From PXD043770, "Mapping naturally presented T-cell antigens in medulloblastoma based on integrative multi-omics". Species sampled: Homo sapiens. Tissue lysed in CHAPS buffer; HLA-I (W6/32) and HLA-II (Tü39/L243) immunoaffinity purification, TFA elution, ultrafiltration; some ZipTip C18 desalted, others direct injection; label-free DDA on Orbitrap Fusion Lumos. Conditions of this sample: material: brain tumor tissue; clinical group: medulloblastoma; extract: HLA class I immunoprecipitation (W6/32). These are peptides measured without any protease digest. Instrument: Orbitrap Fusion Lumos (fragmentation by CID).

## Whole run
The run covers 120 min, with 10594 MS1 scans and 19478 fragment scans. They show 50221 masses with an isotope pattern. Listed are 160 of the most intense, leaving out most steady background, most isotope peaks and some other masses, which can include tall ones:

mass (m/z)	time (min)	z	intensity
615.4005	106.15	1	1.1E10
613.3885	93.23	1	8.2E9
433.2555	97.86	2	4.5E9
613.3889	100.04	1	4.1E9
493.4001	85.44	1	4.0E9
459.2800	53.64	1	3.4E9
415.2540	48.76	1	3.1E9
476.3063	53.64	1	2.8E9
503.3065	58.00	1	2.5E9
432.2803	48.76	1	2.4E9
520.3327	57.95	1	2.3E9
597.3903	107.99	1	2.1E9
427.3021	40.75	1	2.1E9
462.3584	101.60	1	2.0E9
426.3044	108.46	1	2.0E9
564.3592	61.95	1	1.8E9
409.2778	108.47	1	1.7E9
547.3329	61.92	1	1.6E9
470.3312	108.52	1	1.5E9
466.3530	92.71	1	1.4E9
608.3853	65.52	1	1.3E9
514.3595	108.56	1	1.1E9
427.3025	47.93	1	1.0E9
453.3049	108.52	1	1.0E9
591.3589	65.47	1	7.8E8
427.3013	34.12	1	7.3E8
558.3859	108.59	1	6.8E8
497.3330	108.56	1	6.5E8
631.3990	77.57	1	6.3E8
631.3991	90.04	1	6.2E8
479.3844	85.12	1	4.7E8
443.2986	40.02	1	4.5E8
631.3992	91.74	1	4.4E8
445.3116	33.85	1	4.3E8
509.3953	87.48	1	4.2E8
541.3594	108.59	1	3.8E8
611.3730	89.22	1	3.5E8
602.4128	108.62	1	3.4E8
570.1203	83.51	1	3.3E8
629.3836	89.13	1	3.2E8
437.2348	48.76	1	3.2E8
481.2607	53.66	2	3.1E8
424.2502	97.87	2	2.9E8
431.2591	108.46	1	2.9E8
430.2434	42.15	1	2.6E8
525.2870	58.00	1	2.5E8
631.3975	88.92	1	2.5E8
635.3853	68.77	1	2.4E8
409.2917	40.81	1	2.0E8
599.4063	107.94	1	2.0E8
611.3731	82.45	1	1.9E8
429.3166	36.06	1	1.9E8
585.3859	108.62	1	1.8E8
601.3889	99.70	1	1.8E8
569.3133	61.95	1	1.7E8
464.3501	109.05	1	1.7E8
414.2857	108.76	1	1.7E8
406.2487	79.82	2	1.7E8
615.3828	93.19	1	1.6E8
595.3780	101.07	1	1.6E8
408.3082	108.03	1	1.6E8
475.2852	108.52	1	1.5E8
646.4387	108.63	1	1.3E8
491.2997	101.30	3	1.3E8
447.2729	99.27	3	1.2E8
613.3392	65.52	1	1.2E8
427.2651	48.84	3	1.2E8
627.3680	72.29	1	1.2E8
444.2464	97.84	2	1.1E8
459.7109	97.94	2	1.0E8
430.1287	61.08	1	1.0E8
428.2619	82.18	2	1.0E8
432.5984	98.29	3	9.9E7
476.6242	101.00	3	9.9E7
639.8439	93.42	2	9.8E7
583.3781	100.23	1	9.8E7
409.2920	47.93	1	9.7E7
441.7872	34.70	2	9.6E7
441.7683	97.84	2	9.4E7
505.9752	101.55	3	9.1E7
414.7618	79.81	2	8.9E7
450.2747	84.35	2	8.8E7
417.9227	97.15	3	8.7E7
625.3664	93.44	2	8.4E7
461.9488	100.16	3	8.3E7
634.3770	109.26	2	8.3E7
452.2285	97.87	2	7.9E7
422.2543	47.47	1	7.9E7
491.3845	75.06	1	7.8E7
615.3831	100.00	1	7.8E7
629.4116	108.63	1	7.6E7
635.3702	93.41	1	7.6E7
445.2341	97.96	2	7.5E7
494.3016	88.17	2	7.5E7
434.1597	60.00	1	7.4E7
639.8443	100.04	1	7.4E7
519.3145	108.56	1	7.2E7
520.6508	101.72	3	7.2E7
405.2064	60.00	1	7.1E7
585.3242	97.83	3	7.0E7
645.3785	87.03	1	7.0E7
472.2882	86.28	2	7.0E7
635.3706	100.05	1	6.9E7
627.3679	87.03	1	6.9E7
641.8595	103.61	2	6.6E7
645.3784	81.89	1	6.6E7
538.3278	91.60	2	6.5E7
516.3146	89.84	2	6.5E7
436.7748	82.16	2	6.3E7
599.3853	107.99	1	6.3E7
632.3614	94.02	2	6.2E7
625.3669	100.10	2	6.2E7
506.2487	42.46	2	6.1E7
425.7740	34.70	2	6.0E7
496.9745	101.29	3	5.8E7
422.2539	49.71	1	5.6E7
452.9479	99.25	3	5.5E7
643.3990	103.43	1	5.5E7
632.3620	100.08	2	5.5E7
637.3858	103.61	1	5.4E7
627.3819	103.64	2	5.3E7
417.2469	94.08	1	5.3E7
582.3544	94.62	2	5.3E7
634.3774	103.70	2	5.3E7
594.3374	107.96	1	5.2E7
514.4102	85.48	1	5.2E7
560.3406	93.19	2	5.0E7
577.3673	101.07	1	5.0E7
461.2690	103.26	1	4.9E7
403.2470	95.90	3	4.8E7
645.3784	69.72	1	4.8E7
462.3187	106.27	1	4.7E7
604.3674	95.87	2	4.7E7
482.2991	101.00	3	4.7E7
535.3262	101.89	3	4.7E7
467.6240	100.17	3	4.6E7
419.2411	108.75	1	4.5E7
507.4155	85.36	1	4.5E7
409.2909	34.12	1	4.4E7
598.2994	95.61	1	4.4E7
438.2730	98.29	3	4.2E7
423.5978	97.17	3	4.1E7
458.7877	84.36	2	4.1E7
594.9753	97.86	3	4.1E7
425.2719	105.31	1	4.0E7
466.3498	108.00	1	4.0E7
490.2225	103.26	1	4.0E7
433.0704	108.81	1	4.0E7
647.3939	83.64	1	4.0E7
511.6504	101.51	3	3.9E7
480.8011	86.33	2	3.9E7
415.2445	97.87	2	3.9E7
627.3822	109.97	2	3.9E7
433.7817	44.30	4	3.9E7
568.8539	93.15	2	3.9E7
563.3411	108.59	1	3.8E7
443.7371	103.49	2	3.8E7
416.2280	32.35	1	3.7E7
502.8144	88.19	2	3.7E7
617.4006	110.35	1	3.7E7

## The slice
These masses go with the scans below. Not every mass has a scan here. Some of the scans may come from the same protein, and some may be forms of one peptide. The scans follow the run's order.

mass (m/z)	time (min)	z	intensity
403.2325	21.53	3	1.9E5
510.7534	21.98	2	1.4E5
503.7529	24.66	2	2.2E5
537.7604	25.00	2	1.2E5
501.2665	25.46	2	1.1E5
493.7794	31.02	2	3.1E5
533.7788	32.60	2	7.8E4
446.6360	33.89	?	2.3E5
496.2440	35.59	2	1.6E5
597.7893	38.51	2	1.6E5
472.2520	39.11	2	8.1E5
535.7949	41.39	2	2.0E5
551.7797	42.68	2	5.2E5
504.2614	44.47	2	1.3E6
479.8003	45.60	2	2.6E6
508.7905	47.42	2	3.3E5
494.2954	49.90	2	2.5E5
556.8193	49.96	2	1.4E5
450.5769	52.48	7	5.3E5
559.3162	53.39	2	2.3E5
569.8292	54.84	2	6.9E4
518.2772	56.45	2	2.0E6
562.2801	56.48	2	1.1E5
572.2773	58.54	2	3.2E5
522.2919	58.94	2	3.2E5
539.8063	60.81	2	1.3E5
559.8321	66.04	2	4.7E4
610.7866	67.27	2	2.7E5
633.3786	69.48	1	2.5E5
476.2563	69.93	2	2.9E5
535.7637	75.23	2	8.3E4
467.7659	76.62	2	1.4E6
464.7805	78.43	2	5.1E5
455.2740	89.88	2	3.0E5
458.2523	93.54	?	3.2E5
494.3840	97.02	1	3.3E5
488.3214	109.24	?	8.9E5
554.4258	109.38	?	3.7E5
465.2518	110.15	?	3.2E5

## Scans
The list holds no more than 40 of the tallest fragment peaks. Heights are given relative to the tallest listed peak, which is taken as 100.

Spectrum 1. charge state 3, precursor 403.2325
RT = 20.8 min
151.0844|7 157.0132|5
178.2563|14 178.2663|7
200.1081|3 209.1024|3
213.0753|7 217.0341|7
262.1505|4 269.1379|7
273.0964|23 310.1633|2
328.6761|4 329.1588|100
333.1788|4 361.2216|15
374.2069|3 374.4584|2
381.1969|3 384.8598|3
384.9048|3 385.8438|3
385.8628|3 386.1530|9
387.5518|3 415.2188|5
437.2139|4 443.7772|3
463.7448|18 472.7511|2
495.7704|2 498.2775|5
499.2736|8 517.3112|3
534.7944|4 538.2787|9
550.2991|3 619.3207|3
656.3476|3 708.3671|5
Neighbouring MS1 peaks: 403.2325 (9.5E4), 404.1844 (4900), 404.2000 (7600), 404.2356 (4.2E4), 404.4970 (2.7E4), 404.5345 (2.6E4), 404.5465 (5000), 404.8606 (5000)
Call: unknown

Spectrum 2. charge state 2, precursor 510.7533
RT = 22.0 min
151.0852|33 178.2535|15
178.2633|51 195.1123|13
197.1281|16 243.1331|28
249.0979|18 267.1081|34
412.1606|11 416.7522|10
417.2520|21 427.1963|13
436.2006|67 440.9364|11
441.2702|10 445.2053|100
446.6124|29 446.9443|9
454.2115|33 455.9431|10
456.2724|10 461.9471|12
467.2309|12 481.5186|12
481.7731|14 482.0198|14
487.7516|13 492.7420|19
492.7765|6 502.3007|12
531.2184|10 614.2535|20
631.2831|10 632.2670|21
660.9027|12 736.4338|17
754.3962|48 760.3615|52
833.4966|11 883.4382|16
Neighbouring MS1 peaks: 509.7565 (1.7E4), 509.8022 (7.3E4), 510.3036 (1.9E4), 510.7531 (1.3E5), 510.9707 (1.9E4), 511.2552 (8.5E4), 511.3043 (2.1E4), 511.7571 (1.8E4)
Call: HEYTTKEI [0.99]
Explained peaks: 754.3962 y6, 883.4382 y7, 267.1081 b2, 531.2184 b4, 632.2670 b5, 760.3615 b6, 445.2053 b7^2, 243.1331 y2-H2O, 249.0979 b2-H2O, 412.1606 b3-H2O, 614.2535 b5-H2O, 436.2006 b7-H2O^2

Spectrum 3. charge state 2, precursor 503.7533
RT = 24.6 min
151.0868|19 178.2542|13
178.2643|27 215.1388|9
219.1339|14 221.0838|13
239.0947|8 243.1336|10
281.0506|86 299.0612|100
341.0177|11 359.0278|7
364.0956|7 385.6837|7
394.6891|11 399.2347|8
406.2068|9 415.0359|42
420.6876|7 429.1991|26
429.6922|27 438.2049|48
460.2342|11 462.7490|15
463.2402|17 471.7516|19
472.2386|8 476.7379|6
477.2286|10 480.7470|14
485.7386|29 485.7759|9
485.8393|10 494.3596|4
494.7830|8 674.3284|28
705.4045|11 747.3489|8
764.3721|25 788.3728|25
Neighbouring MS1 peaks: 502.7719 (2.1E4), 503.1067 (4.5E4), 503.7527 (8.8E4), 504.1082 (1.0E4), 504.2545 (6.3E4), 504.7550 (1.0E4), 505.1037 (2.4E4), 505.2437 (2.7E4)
Call: LERM[+15.9949]GANSL [0.99]
Explained peaks: 219.1339 y2, 764.3721 y7, 243.1336 b2, 399.2347 b3, 674.3284 b6, 788.3728 b7, 394.6891 b7^2, 438.2049 b8^2, 747.3489 y7-NH3, 385.6837 b7-H2O^2, 429.1991 b8-H2O^2, 429.6922 b8-NH3^2, 215.1388 a2, 471.7516 precursor-CH4SO^2

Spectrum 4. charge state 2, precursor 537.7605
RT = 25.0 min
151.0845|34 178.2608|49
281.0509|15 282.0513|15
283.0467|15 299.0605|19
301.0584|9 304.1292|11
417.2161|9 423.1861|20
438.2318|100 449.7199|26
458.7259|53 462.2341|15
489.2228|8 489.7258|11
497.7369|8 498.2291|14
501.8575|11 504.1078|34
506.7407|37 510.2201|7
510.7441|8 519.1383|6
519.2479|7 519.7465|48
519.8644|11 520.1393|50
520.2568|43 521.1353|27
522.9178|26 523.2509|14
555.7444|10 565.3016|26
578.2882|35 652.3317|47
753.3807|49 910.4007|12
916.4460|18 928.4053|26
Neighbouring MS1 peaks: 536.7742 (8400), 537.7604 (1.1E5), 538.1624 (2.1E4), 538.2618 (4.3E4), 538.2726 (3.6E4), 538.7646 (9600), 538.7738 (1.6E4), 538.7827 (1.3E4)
Call: GTYTSSM[+15.9949]ALK [0.99]
Explained peaks: 565.3016 y5, 652.3317 y6, 753.3807 y7, 916.4460 y8, 458.7259 y8^2, 423.1861 b4, 510.2201 b5, 928.4053 b9, 449.7199 y8-H2O^2, 304.1292 b3-H2O, 910.4007 b9-H2O

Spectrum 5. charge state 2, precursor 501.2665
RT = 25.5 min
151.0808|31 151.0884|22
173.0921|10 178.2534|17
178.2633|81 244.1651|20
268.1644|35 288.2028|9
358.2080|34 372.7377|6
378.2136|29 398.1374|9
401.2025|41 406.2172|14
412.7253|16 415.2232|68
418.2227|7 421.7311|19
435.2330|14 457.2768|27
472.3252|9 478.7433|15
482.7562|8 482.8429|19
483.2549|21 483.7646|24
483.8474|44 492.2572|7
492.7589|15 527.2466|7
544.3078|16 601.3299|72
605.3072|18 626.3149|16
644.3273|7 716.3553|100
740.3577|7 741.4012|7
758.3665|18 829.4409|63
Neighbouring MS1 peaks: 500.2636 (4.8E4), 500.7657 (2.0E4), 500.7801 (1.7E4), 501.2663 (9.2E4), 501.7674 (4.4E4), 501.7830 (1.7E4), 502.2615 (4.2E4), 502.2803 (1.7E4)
Call: ATIDGSVNPK [0.99]
Explained peaks: 244.1651 y2, 358.2080 y3, 457.2768 y4, 544.3078 y5, 601.3299 y6, 716.3553 y7, 829.4409 y8, 415.2232 y8^2, 173.0921 b2, 401.2025 b4, 644.3273 b7, 758.3665 b8, 406.2172 y8-H2O^2, 268.1644 b3-H2O, 527.2466 b6-H2O, 626.3149 b7-H2O, 740.3577 b8-H2O, 492.2572 precursor-H2O^2

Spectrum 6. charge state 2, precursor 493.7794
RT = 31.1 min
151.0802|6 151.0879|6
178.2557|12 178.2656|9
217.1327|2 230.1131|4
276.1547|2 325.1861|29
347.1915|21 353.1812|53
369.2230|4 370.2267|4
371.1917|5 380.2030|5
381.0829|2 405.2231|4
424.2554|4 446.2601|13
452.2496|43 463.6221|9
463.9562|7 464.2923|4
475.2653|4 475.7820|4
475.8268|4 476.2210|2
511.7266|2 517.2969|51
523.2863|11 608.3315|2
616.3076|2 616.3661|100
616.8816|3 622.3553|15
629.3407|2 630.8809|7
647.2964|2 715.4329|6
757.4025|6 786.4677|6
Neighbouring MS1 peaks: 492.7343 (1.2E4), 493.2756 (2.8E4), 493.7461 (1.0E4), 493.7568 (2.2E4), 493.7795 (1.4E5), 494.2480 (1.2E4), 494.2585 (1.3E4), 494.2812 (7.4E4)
Call: EAAVVAVAEK [0.99]
Explained peaks: 276.1547 y2, 347.1915 y3, 446.2601 y4, 517.2969 y5, 616.3661 y6, 715.4329 y7, 786.4677 y8, 371.1917 b4, 353.1812 b4-H2O, 452.2496 b5-H2O, 523.2863 b6-H2O, 622.3553 b7-H2O

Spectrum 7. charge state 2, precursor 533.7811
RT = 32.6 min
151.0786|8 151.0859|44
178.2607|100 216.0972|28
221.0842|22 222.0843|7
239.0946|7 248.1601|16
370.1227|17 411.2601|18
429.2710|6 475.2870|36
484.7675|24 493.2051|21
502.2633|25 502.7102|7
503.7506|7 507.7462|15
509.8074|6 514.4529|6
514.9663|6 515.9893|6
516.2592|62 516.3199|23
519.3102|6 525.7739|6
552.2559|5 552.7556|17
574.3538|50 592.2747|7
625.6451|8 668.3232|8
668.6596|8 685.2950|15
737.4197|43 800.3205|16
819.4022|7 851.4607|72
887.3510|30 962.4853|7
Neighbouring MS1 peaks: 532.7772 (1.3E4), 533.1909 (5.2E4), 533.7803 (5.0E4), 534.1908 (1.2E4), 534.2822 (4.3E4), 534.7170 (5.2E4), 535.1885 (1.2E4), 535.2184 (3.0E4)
Call: NTNYVNITK [0.99]
Explained peaks: 248.1601 y2, 475.2870 y4, 574.3538 y5, 737.4197 y6, 851.4607 y7, 216.0972 b2, 493.2051 b4, 592.2747 b5, 819.4022 b7

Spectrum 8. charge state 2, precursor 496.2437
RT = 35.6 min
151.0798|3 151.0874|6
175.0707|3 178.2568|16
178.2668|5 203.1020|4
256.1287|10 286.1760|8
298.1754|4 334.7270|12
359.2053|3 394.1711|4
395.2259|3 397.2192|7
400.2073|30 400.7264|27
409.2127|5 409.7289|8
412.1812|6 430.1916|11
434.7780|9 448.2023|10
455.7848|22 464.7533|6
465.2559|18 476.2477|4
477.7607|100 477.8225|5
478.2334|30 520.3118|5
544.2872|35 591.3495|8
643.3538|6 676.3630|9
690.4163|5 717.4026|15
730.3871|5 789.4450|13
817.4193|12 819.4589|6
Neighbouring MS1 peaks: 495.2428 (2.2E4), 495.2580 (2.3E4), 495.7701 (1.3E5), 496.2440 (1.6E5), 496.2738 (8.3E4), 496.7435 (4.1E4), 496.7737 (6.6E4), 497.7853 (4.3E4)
Call: SSSSVFLQH [0.99]
Explained peaks: 397.2192 y3, 544.2872 y4, 643.3538 y5, 730.3871 y6, 817.4193 y7, 409.2127 y7^2, 175.0707 b2, 448.2023 b5, 400.2073 y7-H2O^2, 430.1916 b5-H2O

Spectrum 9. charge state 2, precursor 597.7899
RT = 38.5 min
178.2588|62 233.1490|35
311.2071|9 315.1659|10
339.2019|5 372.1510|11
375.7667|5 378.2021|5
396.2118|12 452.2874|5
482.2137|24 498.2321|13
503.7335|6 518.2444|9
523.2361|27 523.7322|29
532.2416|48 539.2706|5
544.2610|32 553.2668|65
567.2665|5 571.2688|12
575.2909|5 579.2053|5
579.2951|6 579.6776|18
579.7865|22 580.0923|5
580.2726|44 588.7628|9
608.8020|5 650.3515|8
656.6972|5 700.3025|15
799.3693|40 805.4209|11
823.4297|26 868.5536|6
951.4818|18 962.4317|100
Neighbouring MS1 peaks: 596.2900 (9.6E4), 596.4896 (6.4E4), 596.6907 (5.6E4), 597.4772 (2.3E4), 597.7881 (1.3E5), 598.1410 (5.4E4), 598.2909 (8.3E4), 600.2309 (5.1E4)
Call: NEQGDRVYTL [0.99]
Explained peaks: 233.1490 y2, 396.2118 y3, 823.4297 y7, 951.4818 y8, 372.1510 b3, 700.3025 b6, 799.3693 b7, 962.4317 b8, 532.2416 b9^2, 378.2021 y3-H2O, 805.4209 y7-H2O, 523.2361 b9-H2O^2, 523.7322 b9-NH3^2

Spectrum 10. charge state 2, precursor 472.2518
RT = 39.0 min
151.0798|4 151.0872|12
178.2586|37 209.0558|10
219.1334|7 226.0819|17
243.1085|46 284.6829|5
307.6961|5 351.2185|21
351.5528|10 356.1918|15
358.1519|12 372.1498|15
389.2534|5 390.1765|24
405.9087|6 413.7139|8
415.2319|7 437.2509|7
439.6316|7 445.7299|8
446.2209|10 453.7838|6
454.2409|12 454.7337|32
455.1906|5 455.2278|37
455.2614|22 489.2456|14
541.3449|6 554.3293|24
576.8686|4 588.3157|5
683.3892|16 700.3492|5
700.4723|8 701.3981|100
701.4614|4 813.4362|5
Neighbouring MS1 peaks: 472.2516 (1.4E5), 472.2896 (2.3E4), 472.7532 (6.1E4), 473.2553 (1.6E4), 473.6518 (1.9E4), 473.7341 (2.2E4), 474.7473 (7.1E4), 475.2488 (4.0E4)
Call: NQFVVHTV [0.99]
Explained peaks: 219.1334 y2, 356.1918 y3, 455.2614 y4, 554.3293 y5, 701.3981 y6, 415.2319 y7^2, 243.1085 b2, 390.1765 b3, 489.2456 b4, 588.3157 b5, 413.7139 b7^2, 437.2509 y4-H2O, 683.3892 y6-H2O, 226.0819 b2-NH3

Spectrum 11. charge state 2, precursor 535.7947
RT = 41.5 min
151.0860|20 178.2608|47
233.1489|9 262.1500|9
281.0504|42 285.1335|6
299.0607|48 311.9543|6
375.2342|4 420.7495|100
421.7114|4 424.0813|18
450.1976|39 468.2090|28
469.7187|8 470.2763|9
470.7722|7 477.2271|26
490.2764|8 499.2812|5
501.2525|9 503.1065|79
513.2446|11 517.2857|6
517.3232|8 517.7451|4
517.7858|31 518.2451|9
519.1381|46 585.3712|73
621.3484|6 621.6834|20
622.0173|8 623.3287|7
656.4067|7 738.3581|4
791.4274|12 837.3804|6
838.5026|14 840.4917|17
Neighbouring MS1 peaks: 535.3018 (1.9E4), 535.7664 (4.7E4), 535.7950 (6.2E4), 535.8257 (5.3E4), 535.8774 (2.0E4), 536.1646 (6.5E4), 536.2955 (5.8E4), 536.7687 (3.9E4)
Call: ETPSAPLLSR [0.99]
Explained peaks: 262.1500 y2, 375.2342 y3, 585.3712 y5, 656.4067 y6, 840.4917 y8, 420.7495 y8^2, 468.2090 b5-H2O, 791.4274 b8-H2O

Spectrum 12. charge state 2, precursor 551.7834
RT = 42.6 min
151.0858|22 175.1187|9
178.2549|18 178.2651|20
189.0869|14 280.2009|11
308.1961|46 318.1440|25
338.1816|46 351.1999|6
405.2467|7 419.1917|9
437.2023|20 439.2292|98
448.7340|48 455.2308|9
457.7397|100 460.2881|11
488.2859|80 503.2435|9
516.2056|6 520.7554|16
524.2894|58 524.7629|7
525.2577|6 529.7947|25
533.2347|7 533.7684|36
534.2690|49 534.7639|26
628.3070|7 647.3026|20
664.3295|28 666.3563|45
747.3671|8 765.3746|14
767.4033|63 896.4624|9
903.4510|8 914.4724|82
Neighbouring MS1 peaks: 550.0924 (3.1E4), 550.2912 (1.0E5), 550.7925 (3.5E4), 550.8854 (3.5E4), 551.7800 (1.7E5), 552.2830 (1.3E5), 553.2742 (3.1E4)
Call: STFTNITYR [0.90]
Explained peaks: 175.1187 y1, 338.1816 y2, 439.2292 y3, 666.3563 y5, 767.4033 y6, 914.4724 y7, 457.7397 y7^2, 189.0869 b2, 437.2023 b4, 664.3295 b6, 765.3746 b7, 896.4624 y7-H2O, 448.7340 y7-H2O^2, 318.1440 b3-H2O, 419.1917 b4-H2O, 533.2347 b5-H2O, 647.3026 b6-NH3, 747.3671 b7-H2O

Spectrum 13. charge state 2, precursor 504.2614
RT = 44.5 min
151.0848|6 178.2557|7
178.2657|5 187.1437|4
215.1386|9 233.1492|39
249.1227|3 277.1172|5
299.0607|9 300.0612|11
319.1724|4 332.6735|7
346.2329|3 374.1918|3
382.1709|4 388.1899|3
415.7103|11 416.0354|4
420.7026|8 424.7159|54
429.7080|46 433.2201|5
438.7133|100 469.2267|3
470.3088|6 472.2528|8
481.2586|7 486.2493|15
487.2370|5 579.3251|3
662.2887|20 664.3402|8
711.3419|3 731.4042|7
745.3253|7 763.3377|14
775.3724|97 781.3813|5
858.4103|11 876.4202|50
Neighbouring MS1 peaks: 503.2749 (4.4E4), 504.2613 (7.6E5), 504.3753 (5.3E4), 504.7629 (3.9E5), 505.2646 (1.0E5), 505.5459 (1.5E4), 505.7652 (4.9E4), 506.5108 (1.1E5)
Call: FERGGDITL [0.99]
Explained peaks: 233.1492 y2, 346.2329 y3, 731.4042 y7, 277.1172 b2, 433.2201 b3, 662.2887 b6, 775.3724 b7, 388.1899 b7^2, 876.4202 b8, 438.7133 b8^2, 215.1386 y2-H2O, 858.4103 b8-H2O, 429.7080 b8-H2O^2, 249.1227 a2

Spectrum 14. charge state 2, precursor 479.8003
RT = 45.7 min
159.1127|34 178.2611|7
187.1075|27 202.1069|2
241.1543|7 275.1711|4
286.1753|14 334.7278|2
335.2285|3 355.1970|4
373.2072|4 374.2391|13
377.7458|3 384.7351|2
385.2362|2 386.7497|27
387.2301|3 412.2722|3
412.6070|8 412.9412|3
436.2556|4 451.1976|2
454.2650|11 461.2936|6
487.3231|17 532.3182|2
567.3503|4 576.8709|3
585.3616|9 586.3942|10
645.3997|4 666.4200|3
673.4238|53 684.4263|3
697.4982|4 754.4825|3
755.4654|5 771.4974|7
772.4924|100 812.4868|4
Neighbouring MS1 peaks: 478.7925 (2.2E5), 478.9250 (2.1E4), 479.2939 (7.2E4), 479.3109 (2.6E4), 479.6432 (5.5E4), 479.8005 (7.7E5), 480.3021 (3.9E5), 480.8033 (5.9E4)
Call: TAISVIKNL [0.90]
Explained peaks: 374.2391 y3, 487.3231 y4, 586.3942 y5, 673.4238 y6, 286.1753 b3, 373.2072 b4, 585.3616 b6, 355.1970 b4-H2O, 454.2650 b5-H2O, 567.3503 b6-H2O

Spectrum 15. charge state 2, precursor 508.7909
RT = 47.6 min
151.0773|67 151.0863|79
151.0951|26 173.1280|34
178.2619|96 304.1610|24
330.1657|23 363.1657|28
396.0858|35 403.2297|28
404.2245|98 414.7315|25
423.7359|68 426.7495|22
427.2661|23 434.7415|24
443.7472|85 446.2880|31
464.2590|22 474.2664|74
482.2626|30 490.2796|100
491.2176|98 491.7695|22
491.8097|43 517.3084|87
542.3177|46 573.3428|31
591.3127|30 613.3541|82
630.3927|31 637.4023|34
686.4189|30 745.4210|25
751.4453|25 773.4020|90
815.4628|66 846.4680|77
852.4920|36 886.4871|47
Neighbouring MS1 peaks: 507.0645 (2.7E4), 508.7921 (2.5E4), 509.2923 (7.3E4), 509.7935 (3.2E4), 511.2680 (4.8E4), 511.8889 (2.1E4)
Call: AVTDILTQR [0.99]
Explained peaks: 404.2245 y3, 517.3084 y4, 630.3927 y5, 745.4210 y6, 846.4680 y7, 423.7359 y7^2, 613.3541 b6, 414.7315 y7-H2O^2, 482.2626 b5-H2O
Probably mixed in: SIELVAVER, charge 2, m/z 508.29; its peaks: 304.1610 y2, 330.1657 b3, 403.2297 y3, 474.2664 y4, 542.3177 b5, 686.4189 y6, 815.4628 y7

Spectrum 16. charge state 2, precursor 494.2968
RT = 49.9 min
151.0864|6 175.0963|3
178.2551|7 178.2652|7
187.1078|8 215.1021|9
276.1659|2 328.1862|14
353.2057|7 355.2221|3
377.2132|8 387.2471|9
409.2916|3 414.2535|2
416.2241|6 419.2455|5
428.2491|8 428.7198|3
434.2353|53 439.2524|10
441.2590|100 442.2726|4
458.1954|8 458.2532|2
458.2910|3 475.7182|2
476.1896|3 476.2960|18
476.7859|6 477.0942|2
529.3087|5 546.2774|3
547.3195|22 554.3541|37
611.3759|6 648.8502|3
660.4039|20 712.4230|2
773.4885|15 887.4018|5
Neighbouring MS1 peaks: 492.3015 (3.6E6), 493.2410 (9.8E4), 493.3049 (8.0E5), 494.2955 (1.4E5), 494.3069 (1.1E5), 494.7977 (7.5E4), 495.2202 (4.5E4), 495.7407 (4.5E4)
Call: DVILIGTTR [0.99]
Explained peaks: 276.1659 y2, 377.2132 y3, 434.2353 y4, 547.3195 y5, 660.4039 y6, 773.4885 y7, 387.2471 y7^2, 215.1021 b2, 328.1862 b3, 554.3541 b5, 611.3759 b6, 712.4230 b7, 416.2241 y4-H2O, 529.3087 y5-H2O, 187.1078 a2

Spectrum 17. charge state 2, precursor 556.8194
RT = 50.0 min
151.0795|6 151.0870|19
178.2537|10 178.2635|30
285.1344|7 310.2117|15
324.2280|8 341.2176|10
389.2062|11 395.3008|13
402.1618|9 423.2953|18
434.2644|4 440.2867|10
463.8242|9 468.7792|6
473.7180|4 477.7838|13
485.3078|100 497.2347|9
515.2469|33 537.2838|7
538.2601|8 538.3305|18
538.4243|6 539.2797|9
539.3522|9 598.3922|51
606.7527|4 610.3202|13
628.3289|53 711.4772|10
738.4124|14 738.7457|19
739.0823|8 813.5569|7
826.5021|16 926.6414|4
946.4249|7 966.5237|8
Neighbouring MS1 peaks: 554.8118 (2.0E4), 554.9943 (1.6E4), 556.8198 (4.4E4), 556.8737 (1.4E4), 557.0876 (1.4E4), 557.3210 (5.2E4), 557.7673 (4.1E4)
Call: ASQDIIPQLK [0.99]
Explained peaks: 485.3078 y4, 598.3922 y5, 711.4772 y6, 826.5021 y7, 477.7838 y8^2, 402.1618 b4, 515.2469 b5, 628.3289 b6, 966.5237 b9, 468.7792 y8-H2O^2, 497.2347 b5-H2O, 610.3202 b6-H2O, 324.2280 internal IIP

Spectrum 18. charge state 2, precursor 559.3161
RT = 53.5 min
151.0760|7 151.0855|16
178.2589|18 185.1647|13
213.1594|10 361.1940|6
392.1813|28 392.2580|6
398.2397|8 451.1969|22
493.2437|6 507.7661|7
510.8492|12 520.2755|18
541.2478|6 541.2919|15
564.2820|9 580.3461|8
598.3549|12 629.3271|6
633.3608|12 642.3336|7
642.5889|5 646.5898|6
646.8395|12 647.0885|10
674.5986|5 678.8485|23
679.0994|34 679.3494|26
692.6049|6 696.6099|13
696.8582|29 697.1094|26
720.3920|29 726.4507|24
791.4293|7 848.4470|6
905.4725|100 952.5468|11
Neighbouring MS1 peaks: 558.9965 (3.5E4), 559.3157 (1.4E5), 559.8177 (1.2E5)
Call: LVGGASLKPEF [0.99]
Explained peaks: 392.1813 y3, 520.2755 y4, 633.3608 y5, 720.3920 y6, 791.4293 y7, 848.4470 y8, 905.4725 y9, 213.1594 b2, 398.2397 b5, 598.3549 b7, 726.4507 b8, 952.5468 b10, 580.3461 b7-H2O, 185.1647 a2

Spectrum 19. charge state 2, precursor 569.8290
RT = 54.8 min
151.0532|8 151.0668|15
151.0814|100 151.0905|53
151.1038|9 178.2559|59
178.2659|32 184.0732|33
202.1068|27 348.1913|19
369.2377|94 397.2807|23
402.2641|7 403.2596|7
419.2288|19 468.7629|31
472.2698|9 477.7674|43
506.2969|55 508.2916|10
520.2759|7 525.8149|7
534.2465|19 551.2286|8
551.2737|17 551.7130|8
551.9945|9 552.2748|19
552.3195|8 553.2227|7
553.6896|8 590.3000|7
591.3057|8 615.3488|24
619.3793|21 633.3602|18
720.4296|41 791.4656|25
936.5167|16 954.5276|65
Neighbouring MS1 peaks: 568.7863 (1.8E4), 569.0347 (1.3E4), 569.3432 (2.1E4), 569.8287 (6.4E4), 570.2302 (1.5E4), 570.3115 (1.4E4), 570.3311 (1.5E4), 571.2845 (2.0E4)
Call: AIYATIPVYK [0.99]
Explained peaks: 506.2969 y4, 619.3793 y5, 720.4296 y6, 791.4656 y7, 954.5276 y8, 477.7674 y8^2, 348.1913 b3, 419.2288 b4, 520.2759 b5, 633.3602 b6, 936.5167 y8-H2O, 468.7629 y8-H2O^2, 615.3488 b6-H2O

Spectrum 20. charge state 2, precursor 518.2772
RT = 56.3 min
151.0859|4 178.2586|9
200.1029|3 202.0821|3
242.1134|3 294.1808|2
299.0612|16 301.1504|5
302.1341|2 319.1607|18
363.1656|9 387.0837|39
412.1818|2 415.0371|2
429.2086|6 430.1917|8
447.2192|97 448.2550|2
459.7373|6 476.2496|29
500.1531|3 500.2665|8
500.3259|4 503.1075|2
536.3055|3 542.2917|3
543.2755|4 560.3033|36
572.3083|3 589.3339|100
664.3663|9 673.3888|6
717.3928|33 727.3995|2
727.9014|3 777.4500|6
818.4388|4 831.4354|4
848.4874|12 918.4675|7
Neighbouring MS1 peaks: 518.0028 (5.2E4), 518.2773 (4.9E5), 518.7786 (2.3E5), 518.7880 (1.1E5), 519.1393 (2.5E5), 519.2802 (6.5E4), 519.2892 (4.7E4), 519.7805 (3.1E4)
Call: AQYLLQNSV [0.99]
Explained peaks: 319.1607 y3, 447.2192 y4, 560.3033 y5, 673.3888 y6, 200.1029 b2, 363.1656 b3, 476.2496 b4, 589.3339 b5, 717.3928 b6, 831.4354 b7, 918.4675 b8, 301.1504 y3-H2O, 302.1341 y3-NH3, 429.2086 y4-H2O, 430.1917 y4-NH3, 542.2917 y5-H2O, 543.2755 y5-NH3, 818.4388 y7-H2O, 572.3083 b5-NH3, 448.2550 a4, 202.0821 internal NS

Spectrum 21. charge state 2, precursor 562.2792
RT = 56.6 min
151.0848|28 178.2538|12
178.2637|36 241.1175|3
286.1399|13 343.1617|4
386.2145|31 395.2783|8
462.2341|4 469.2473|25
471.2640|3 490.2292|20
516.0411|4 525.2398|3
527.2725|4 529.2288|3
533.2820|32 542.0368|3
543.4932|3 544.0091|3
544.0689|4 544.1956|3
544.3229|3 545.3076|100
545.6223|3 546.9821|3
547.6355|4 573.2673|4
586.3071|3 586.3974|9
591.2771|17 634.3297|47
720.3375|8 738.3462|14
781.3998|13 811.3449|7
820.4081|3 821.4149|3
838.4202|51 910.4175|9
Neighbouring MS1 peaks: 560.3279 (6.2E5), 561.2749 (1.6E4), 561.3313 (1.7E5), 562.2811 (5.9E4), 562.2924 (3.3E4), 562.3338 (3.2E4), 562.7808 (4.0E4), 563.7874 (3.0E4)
Call: DAVGFTFPNR [0.99]
Explained peaks: 386.2145 y3, 533.2820 y4, 634.3297 y5, 781.3998 y6, 838.4202 y7, 469.2473 y8^2, 286.1399 b3, 343.1617 b4, 490.2292 b5, 591.2771 b6, 738.3462 b7, 820.4081 y7-H2O, 573.2673 b6-H2O, 720.3375 b7-H2O, 462.2341 a5

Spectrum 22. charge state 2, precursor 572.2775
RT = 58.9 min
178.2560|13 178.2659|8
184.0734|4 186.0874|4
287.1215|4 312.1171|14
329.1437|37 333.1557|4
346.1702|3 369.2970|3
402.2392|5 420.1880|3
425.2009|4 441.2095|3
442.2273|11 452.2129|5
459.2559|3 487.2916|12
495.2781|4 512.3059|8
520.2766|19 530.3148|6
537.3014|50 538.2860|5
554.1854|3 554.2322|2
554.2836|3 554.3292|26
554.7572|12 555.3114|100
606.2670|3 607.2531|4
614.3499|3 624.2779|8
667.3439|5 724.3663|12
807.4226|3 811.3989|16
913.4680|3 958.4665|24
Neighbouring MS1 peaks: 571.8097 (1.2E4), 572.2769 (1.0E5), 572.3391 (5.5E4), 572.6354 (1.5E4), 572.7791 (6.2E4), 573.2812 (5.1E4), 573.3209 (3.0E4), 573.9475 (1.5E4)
Call: GQFSGFPFEK [0.99]
Explained peaks: 520.2766 y4, 667.3439 y5, 724.3663 y6, 811.3989 y7, 958.4665 y8, 186.0874 b2, 333.1557 b3, 420.1880 b4, 624.2779 b6, 606.2670 b6-H2O, 607.2531 b6-NH3

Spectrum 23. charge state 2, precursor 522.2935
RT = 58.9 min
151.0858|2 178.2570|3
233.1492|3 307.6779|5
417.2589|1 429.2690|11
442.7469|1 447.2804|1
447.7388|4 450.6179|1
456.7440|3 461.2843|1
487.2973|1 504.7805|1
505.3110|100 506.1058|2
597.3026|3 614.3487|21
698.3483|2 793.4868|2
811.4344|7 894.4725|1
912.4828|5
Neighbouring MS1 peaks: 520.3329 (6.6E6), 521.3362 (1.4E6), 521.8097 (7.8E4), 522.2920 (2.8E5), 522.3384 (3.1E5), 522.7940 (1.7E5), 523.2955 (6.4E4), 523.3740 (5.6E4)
Call: YSKAFTLTI [0.99]
Explained peaks: 233.1492 y2, 447.2804 y4, 793.4868 y7, 597.3026 b5, 698.3483 b6, 811.4344 b7, 912.4828 b8, 456.7440 b8^2, 429.2690 y4-H2O, 894.4725 b8-H2O, 447.7388 b8-H2O^2

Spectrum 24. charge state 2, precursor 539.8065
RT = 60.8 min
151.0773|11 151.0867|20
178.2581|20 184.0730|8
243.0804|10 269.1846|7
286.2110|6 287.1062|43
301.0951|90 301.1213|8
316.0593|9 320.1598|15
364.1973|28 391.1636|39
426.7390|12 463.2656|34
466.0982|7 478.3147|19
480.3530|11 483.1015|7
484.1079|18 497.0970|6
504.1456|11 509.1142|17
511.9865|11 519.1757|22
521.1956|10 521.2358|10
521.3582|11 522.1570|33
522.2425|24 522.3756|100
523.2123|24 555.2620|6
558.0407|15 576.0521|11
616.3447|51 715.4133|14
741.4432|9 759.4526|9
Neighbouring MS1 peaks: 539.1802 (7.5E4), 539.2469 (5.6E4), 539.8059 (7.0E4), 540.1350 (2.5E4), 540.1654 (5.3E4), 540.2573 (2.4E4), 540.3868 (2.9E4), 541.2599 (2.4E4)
Call: [+42.0106]-ALHVPKAPGF [0.90]
Explained peaks: 320.1598 y3, 616.3447 y6, 715.4133 y7, 426.7390 y8^2, 364.1973 b3, 463.2656 b4, 759.4526 b7, 741.4432 b7-H2O

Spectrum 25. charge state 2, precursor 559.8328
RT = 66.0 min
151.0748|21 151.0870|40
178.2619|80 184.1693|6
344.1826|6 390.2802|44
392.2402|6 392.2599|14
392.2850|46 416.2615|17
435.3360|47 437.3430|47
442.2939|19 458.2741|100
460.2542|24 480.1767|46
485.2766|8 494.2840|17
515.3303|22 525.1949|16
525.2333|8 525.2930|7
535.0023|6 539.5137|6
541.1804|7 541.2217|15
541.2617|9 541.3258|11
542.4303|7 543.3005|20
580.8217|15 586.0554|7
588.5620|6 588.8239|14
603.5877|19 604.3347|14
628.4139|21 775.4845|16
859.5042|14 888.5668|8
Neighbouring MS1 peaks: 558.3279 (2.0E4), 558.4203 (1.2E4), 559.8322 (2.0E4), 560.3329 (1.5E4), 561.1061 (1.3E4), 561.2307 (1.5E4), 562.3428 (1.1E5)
Call: TELFIVRQL [0.99]
Explained peaks: 416.2615 y3, 515.3303 y4, 628.4139 y5, 775.4845 y6, 888.5668 y7, 344.1826 b3, 604.3347 b5, 859.5042 b7, 494.2840 b8^2, 485.2766 b8-H2O^2

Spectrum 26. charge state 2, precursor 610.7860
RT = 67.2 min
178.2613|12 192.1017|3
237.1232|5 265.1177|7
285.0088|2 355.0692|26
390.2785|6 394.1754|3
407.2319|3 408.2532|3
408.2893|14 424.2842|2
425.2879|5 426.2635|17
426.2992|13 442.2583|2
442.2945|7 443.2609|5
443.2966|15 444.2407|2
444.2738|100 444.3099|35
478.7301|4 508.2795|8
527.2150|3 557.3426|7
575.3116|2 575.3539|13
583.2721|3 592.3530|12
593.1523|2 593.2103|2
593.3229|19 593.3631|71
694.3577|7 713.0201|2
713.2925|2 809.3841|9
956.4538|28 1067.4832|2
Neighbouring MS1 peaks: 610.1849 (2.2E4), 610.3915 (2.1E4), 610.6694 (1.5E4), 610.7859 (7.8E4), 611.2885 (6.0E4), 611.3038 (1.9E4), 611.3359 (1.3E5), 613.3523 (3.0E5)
Call: YTFDWTM[+15.9949]LK [0.99]
Explained peaks: 407.2319 y3, 508.2795 y4, 694.3577 y5, 809.3841 y6, 956.4538 y7, 478.7301 y7^2, 265.1177 b2, 527.2150 b4, 713.2925 b5, 394.1754 b3-H2O, 237.1232 a2

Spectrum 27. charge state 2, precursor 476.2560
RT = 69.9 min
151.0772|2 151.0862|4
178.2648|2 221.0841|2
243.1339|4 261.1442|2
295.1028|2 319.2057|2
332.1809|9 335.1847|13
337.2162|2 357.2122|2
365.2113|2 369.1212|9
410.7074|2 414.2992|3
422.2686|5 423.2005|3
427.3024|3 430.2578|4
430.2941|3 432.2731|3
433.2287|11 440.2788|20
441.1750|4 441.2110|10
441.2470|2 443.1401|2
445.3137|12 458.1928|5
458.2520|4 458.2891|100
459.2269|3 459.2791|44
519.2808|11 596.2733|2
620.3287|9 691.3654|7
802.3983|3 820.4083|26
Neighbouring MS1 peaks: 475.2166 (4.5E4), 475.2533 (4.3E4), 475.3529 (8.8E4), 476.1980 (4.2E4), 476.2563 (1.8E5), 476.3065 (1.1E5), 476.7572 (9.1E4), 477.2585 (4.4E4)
Call: LEYLTAEI [0.99]
Explained peaks: 261.1442 y2, 332.1809 y3, 433.2287 y4, 243.1339 b2, 519.2808 b4, 620.3287 b5, 691.3654 b6, 820.4083 b7, 802.3983 b7-H2O

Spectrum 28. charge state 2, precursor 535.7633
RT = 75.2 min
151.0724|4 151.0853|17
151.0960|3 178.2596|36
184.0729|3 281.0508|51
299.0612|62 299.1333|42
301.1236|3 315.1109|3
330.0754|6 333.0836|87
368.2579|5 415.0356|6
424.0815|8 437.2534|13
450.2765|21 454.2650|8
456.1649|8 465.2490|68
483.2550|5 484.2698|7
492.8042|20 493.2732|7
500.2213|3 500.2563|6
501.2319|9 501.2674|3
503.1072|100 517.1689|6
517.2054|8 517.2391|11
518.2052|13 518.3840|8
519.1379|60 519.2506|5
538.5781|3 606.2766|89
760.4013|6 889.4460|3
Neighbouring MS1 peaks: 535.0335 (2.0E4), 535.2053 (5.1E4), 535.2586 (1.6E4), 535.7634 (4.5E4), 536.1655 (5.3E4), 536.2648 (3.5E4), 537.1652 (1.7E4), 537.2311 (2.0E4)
Call: FAFVPPTEY [0.90]
Explained peaks: 606.2766 y5, 465.2490 b4, 760.4013 b7, 889.4460 b8, 437.2534 a4

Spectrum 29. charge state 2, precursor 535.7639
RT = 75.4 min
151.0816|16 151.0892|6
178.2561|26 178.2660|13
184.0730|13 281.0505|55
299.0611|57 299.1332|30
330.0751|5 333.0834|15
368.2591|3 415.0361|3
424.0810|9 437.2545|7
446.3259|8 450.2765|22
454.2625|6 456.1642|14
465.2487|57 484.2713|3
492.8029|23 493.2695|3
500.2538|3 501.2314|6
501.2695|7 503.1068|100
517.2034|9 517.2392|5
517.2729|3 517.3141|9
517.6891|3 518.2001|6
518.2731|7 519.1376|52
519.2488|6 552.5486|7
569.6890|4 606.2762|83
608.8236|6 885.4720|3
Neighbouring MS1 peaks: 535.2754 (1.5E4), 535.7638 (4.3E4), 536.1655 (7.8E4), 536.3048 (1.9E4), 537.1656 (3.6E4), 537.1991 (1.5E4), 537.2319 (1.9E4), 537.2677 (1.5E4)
Call: FAFVPPTEY [0.60] or something unlisted [0.40]
Explained peaks: 606.2762 y5, 465.2487 b4, 437.2545 a4

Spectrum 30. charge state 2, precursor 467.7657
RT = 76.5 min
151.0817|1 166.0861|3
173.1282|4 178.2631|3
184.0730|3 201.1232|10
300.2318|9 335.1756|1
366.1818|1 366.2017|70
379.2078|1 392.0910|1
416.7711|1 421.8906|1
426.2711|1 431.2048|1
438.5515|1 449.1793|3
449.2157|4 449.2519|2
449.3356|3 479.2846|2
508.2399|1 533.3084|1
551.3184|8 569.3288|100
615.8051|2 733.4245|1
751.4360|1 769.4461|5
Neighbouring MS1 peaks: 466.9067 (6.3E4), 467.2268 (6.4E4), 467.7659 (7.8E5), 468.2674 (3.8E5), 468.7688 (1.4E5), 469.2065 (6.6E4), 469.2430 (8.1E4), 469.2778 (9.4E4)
Call: ASSPLITVF [0.85] or something unlisted [0.15]
Explained peaks: 166.0861 y1, 366.2017 y3, 479.2846 y4, 569.3288 b6, 769.4461 b8, 551.3184 b6-H2O, 751.4360 b8-H2O, 173.1282 internal TV-CO, 201.1232 internal TV

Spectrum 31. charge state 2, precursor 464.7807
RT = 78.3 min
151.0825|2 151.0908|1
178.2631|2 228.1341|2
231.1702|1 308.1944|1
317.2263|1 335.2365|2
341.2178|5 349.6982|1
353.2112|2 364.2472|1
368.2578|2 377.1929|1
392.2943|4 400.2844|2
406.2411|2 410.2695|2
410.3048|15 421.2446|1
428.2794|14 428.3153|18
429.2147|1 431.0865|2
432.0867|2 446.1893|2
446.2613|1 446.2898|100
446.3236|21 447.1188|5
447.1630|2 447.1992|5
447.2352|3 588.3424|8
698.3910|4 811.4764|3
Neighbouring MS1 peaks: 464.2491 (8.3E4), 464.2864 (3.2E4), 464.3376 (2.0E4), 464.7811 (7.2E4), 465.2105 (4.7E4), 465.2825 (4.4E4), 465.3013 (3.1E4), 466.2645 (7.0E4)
Call: VQIPIM[+15.9949]LV [0.90]
Explained peaks: 231.1702 y2, 588.3424 y5, 228.1341 b2, 341.2178 b3, 698.3910 b6, 811.4764 b7, 421.2446 b4-NH3

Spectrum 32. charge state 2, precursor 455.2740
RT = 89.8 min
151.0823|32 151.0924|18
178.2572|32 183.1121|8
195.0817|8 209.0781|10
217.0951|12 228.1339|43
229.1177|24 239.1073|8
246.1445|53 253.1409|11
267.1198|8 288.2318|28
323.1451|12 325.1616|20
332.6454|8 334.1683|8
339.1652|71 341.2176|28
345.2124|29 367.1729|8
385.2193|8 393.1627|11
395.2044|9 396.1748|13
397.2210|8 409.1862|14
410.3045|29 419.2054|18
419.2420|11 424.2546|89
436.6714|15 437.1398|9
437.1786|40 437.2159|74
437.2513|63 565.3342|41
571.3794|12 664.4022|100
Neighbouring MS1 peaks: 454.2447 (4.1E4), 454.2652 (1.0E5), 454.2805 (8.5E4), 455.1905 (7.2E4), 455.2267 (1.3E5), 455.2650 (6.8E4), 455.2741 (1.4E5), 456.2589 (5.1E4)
Call: [-17.0265]-QQVILVQV [0.90]
Explained peaks: 246.1445 y2, 345.2124 y3, 571.3794 y5, 339.1652 b3, 565.3342 b5, 664.4022 b6, 228.1339 y2-H2O, 229.1177 y2-NH3, 341.2176 internal QVI

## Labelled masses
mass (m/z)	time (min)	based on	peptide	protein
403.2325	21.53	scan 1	not assigned	-
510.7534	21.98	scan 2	HEYTTKEI	TOP1
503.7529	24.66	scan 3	LERM[+15.9949]GANSL	HNRNPM
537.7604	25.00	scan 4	GTYTSSM[+15.9949]ALK	SLC4A4
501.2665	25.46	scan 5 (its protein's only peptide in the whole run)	ATIDGSVNPK	TTF2 (rests on one peptide)
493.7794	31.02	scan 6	EAAVVAVAEK	SELENOH
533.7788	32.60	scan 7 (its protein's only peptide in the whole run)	NTNYVNITK	KCNA2 (rests on one peptide)
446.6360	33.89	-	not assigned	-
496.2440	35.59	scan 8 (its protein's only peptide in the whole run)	SSSSVFLQH	ZNF620 (rests on one peptide)
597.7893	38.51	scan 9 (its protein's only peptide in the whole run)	NEQGDRVYTL	NOP10 (rests on one peptide)
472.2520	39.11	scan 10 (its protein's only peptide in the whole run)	NQFVVHTV	WASHC3 (rests on one peptide)
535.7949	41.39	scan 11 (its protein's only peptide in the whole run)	ETPSAPLLSR	PNPLA6 (rests on one peptide)
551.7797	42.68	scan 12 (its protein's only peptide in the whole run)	STFTNITYR	ITGB3 (rests on one peptide)
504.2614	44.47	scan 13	FERGGDITL	NDRG2
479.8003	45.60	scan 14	TAISVIKNL	-
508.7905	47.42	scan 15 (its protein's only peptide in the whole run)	AVTDILTQR	RTKN (rests on one peptide)
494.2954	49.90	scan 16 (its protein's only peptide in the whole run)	DVILIGTTR	EML1 (rests on one peptide)
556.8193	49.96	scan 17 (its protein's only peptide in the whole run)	ASQDIIPQLK	COMT (rests on one peptide)
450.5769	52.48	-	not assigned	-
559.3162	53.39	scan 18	LVGGASLKPEF	TPI1
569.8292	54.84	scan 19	AIYATIPVYK	CPSF2
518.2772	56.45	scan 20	AQYLLQNSV	HNRNPK
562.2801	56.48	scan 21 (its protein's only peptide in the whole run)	DAVGFTFPNR	NCDN (rests on one peptide)
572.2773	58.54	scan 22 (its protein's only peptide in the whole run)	GQFSGFPFEK	DEK (rests on one peptide)
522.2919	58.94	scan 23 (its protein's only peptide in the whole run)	YSKAFTLTI	CNP (rests on one peptide)
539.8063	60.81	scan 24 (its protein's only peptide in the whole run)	[+42.0106]-ALHVPKAPGF	CCT8 (rests on one peptide)
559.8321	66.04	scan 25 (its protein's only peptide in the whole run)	TELFIVRQL	ZYG11B (rests on one peptide)
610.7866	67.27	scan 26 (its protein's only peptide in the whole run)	YTFDWTM[+15.9949]LK	CSNK1A1L (or a close relative) (rests on one peptide)
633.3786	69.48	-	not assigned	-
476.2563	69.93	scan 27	LEYLTAEI	H2AC14 (or a close relative)
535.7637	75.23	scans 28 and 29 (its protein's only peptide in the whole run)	FAFVPPTEY	SLC8A1 (rests on one peptide)
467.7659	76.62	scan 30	ASSPLITVF	NOMO1 (or a close relative)
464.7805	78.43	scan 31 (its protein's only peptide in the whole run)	VQIPIM[+15.9949]LV	RHEB (rests on one peptide)
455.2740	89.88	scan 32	[-17.0265]-QQVILVQV	FNDC3B (or a close relative)
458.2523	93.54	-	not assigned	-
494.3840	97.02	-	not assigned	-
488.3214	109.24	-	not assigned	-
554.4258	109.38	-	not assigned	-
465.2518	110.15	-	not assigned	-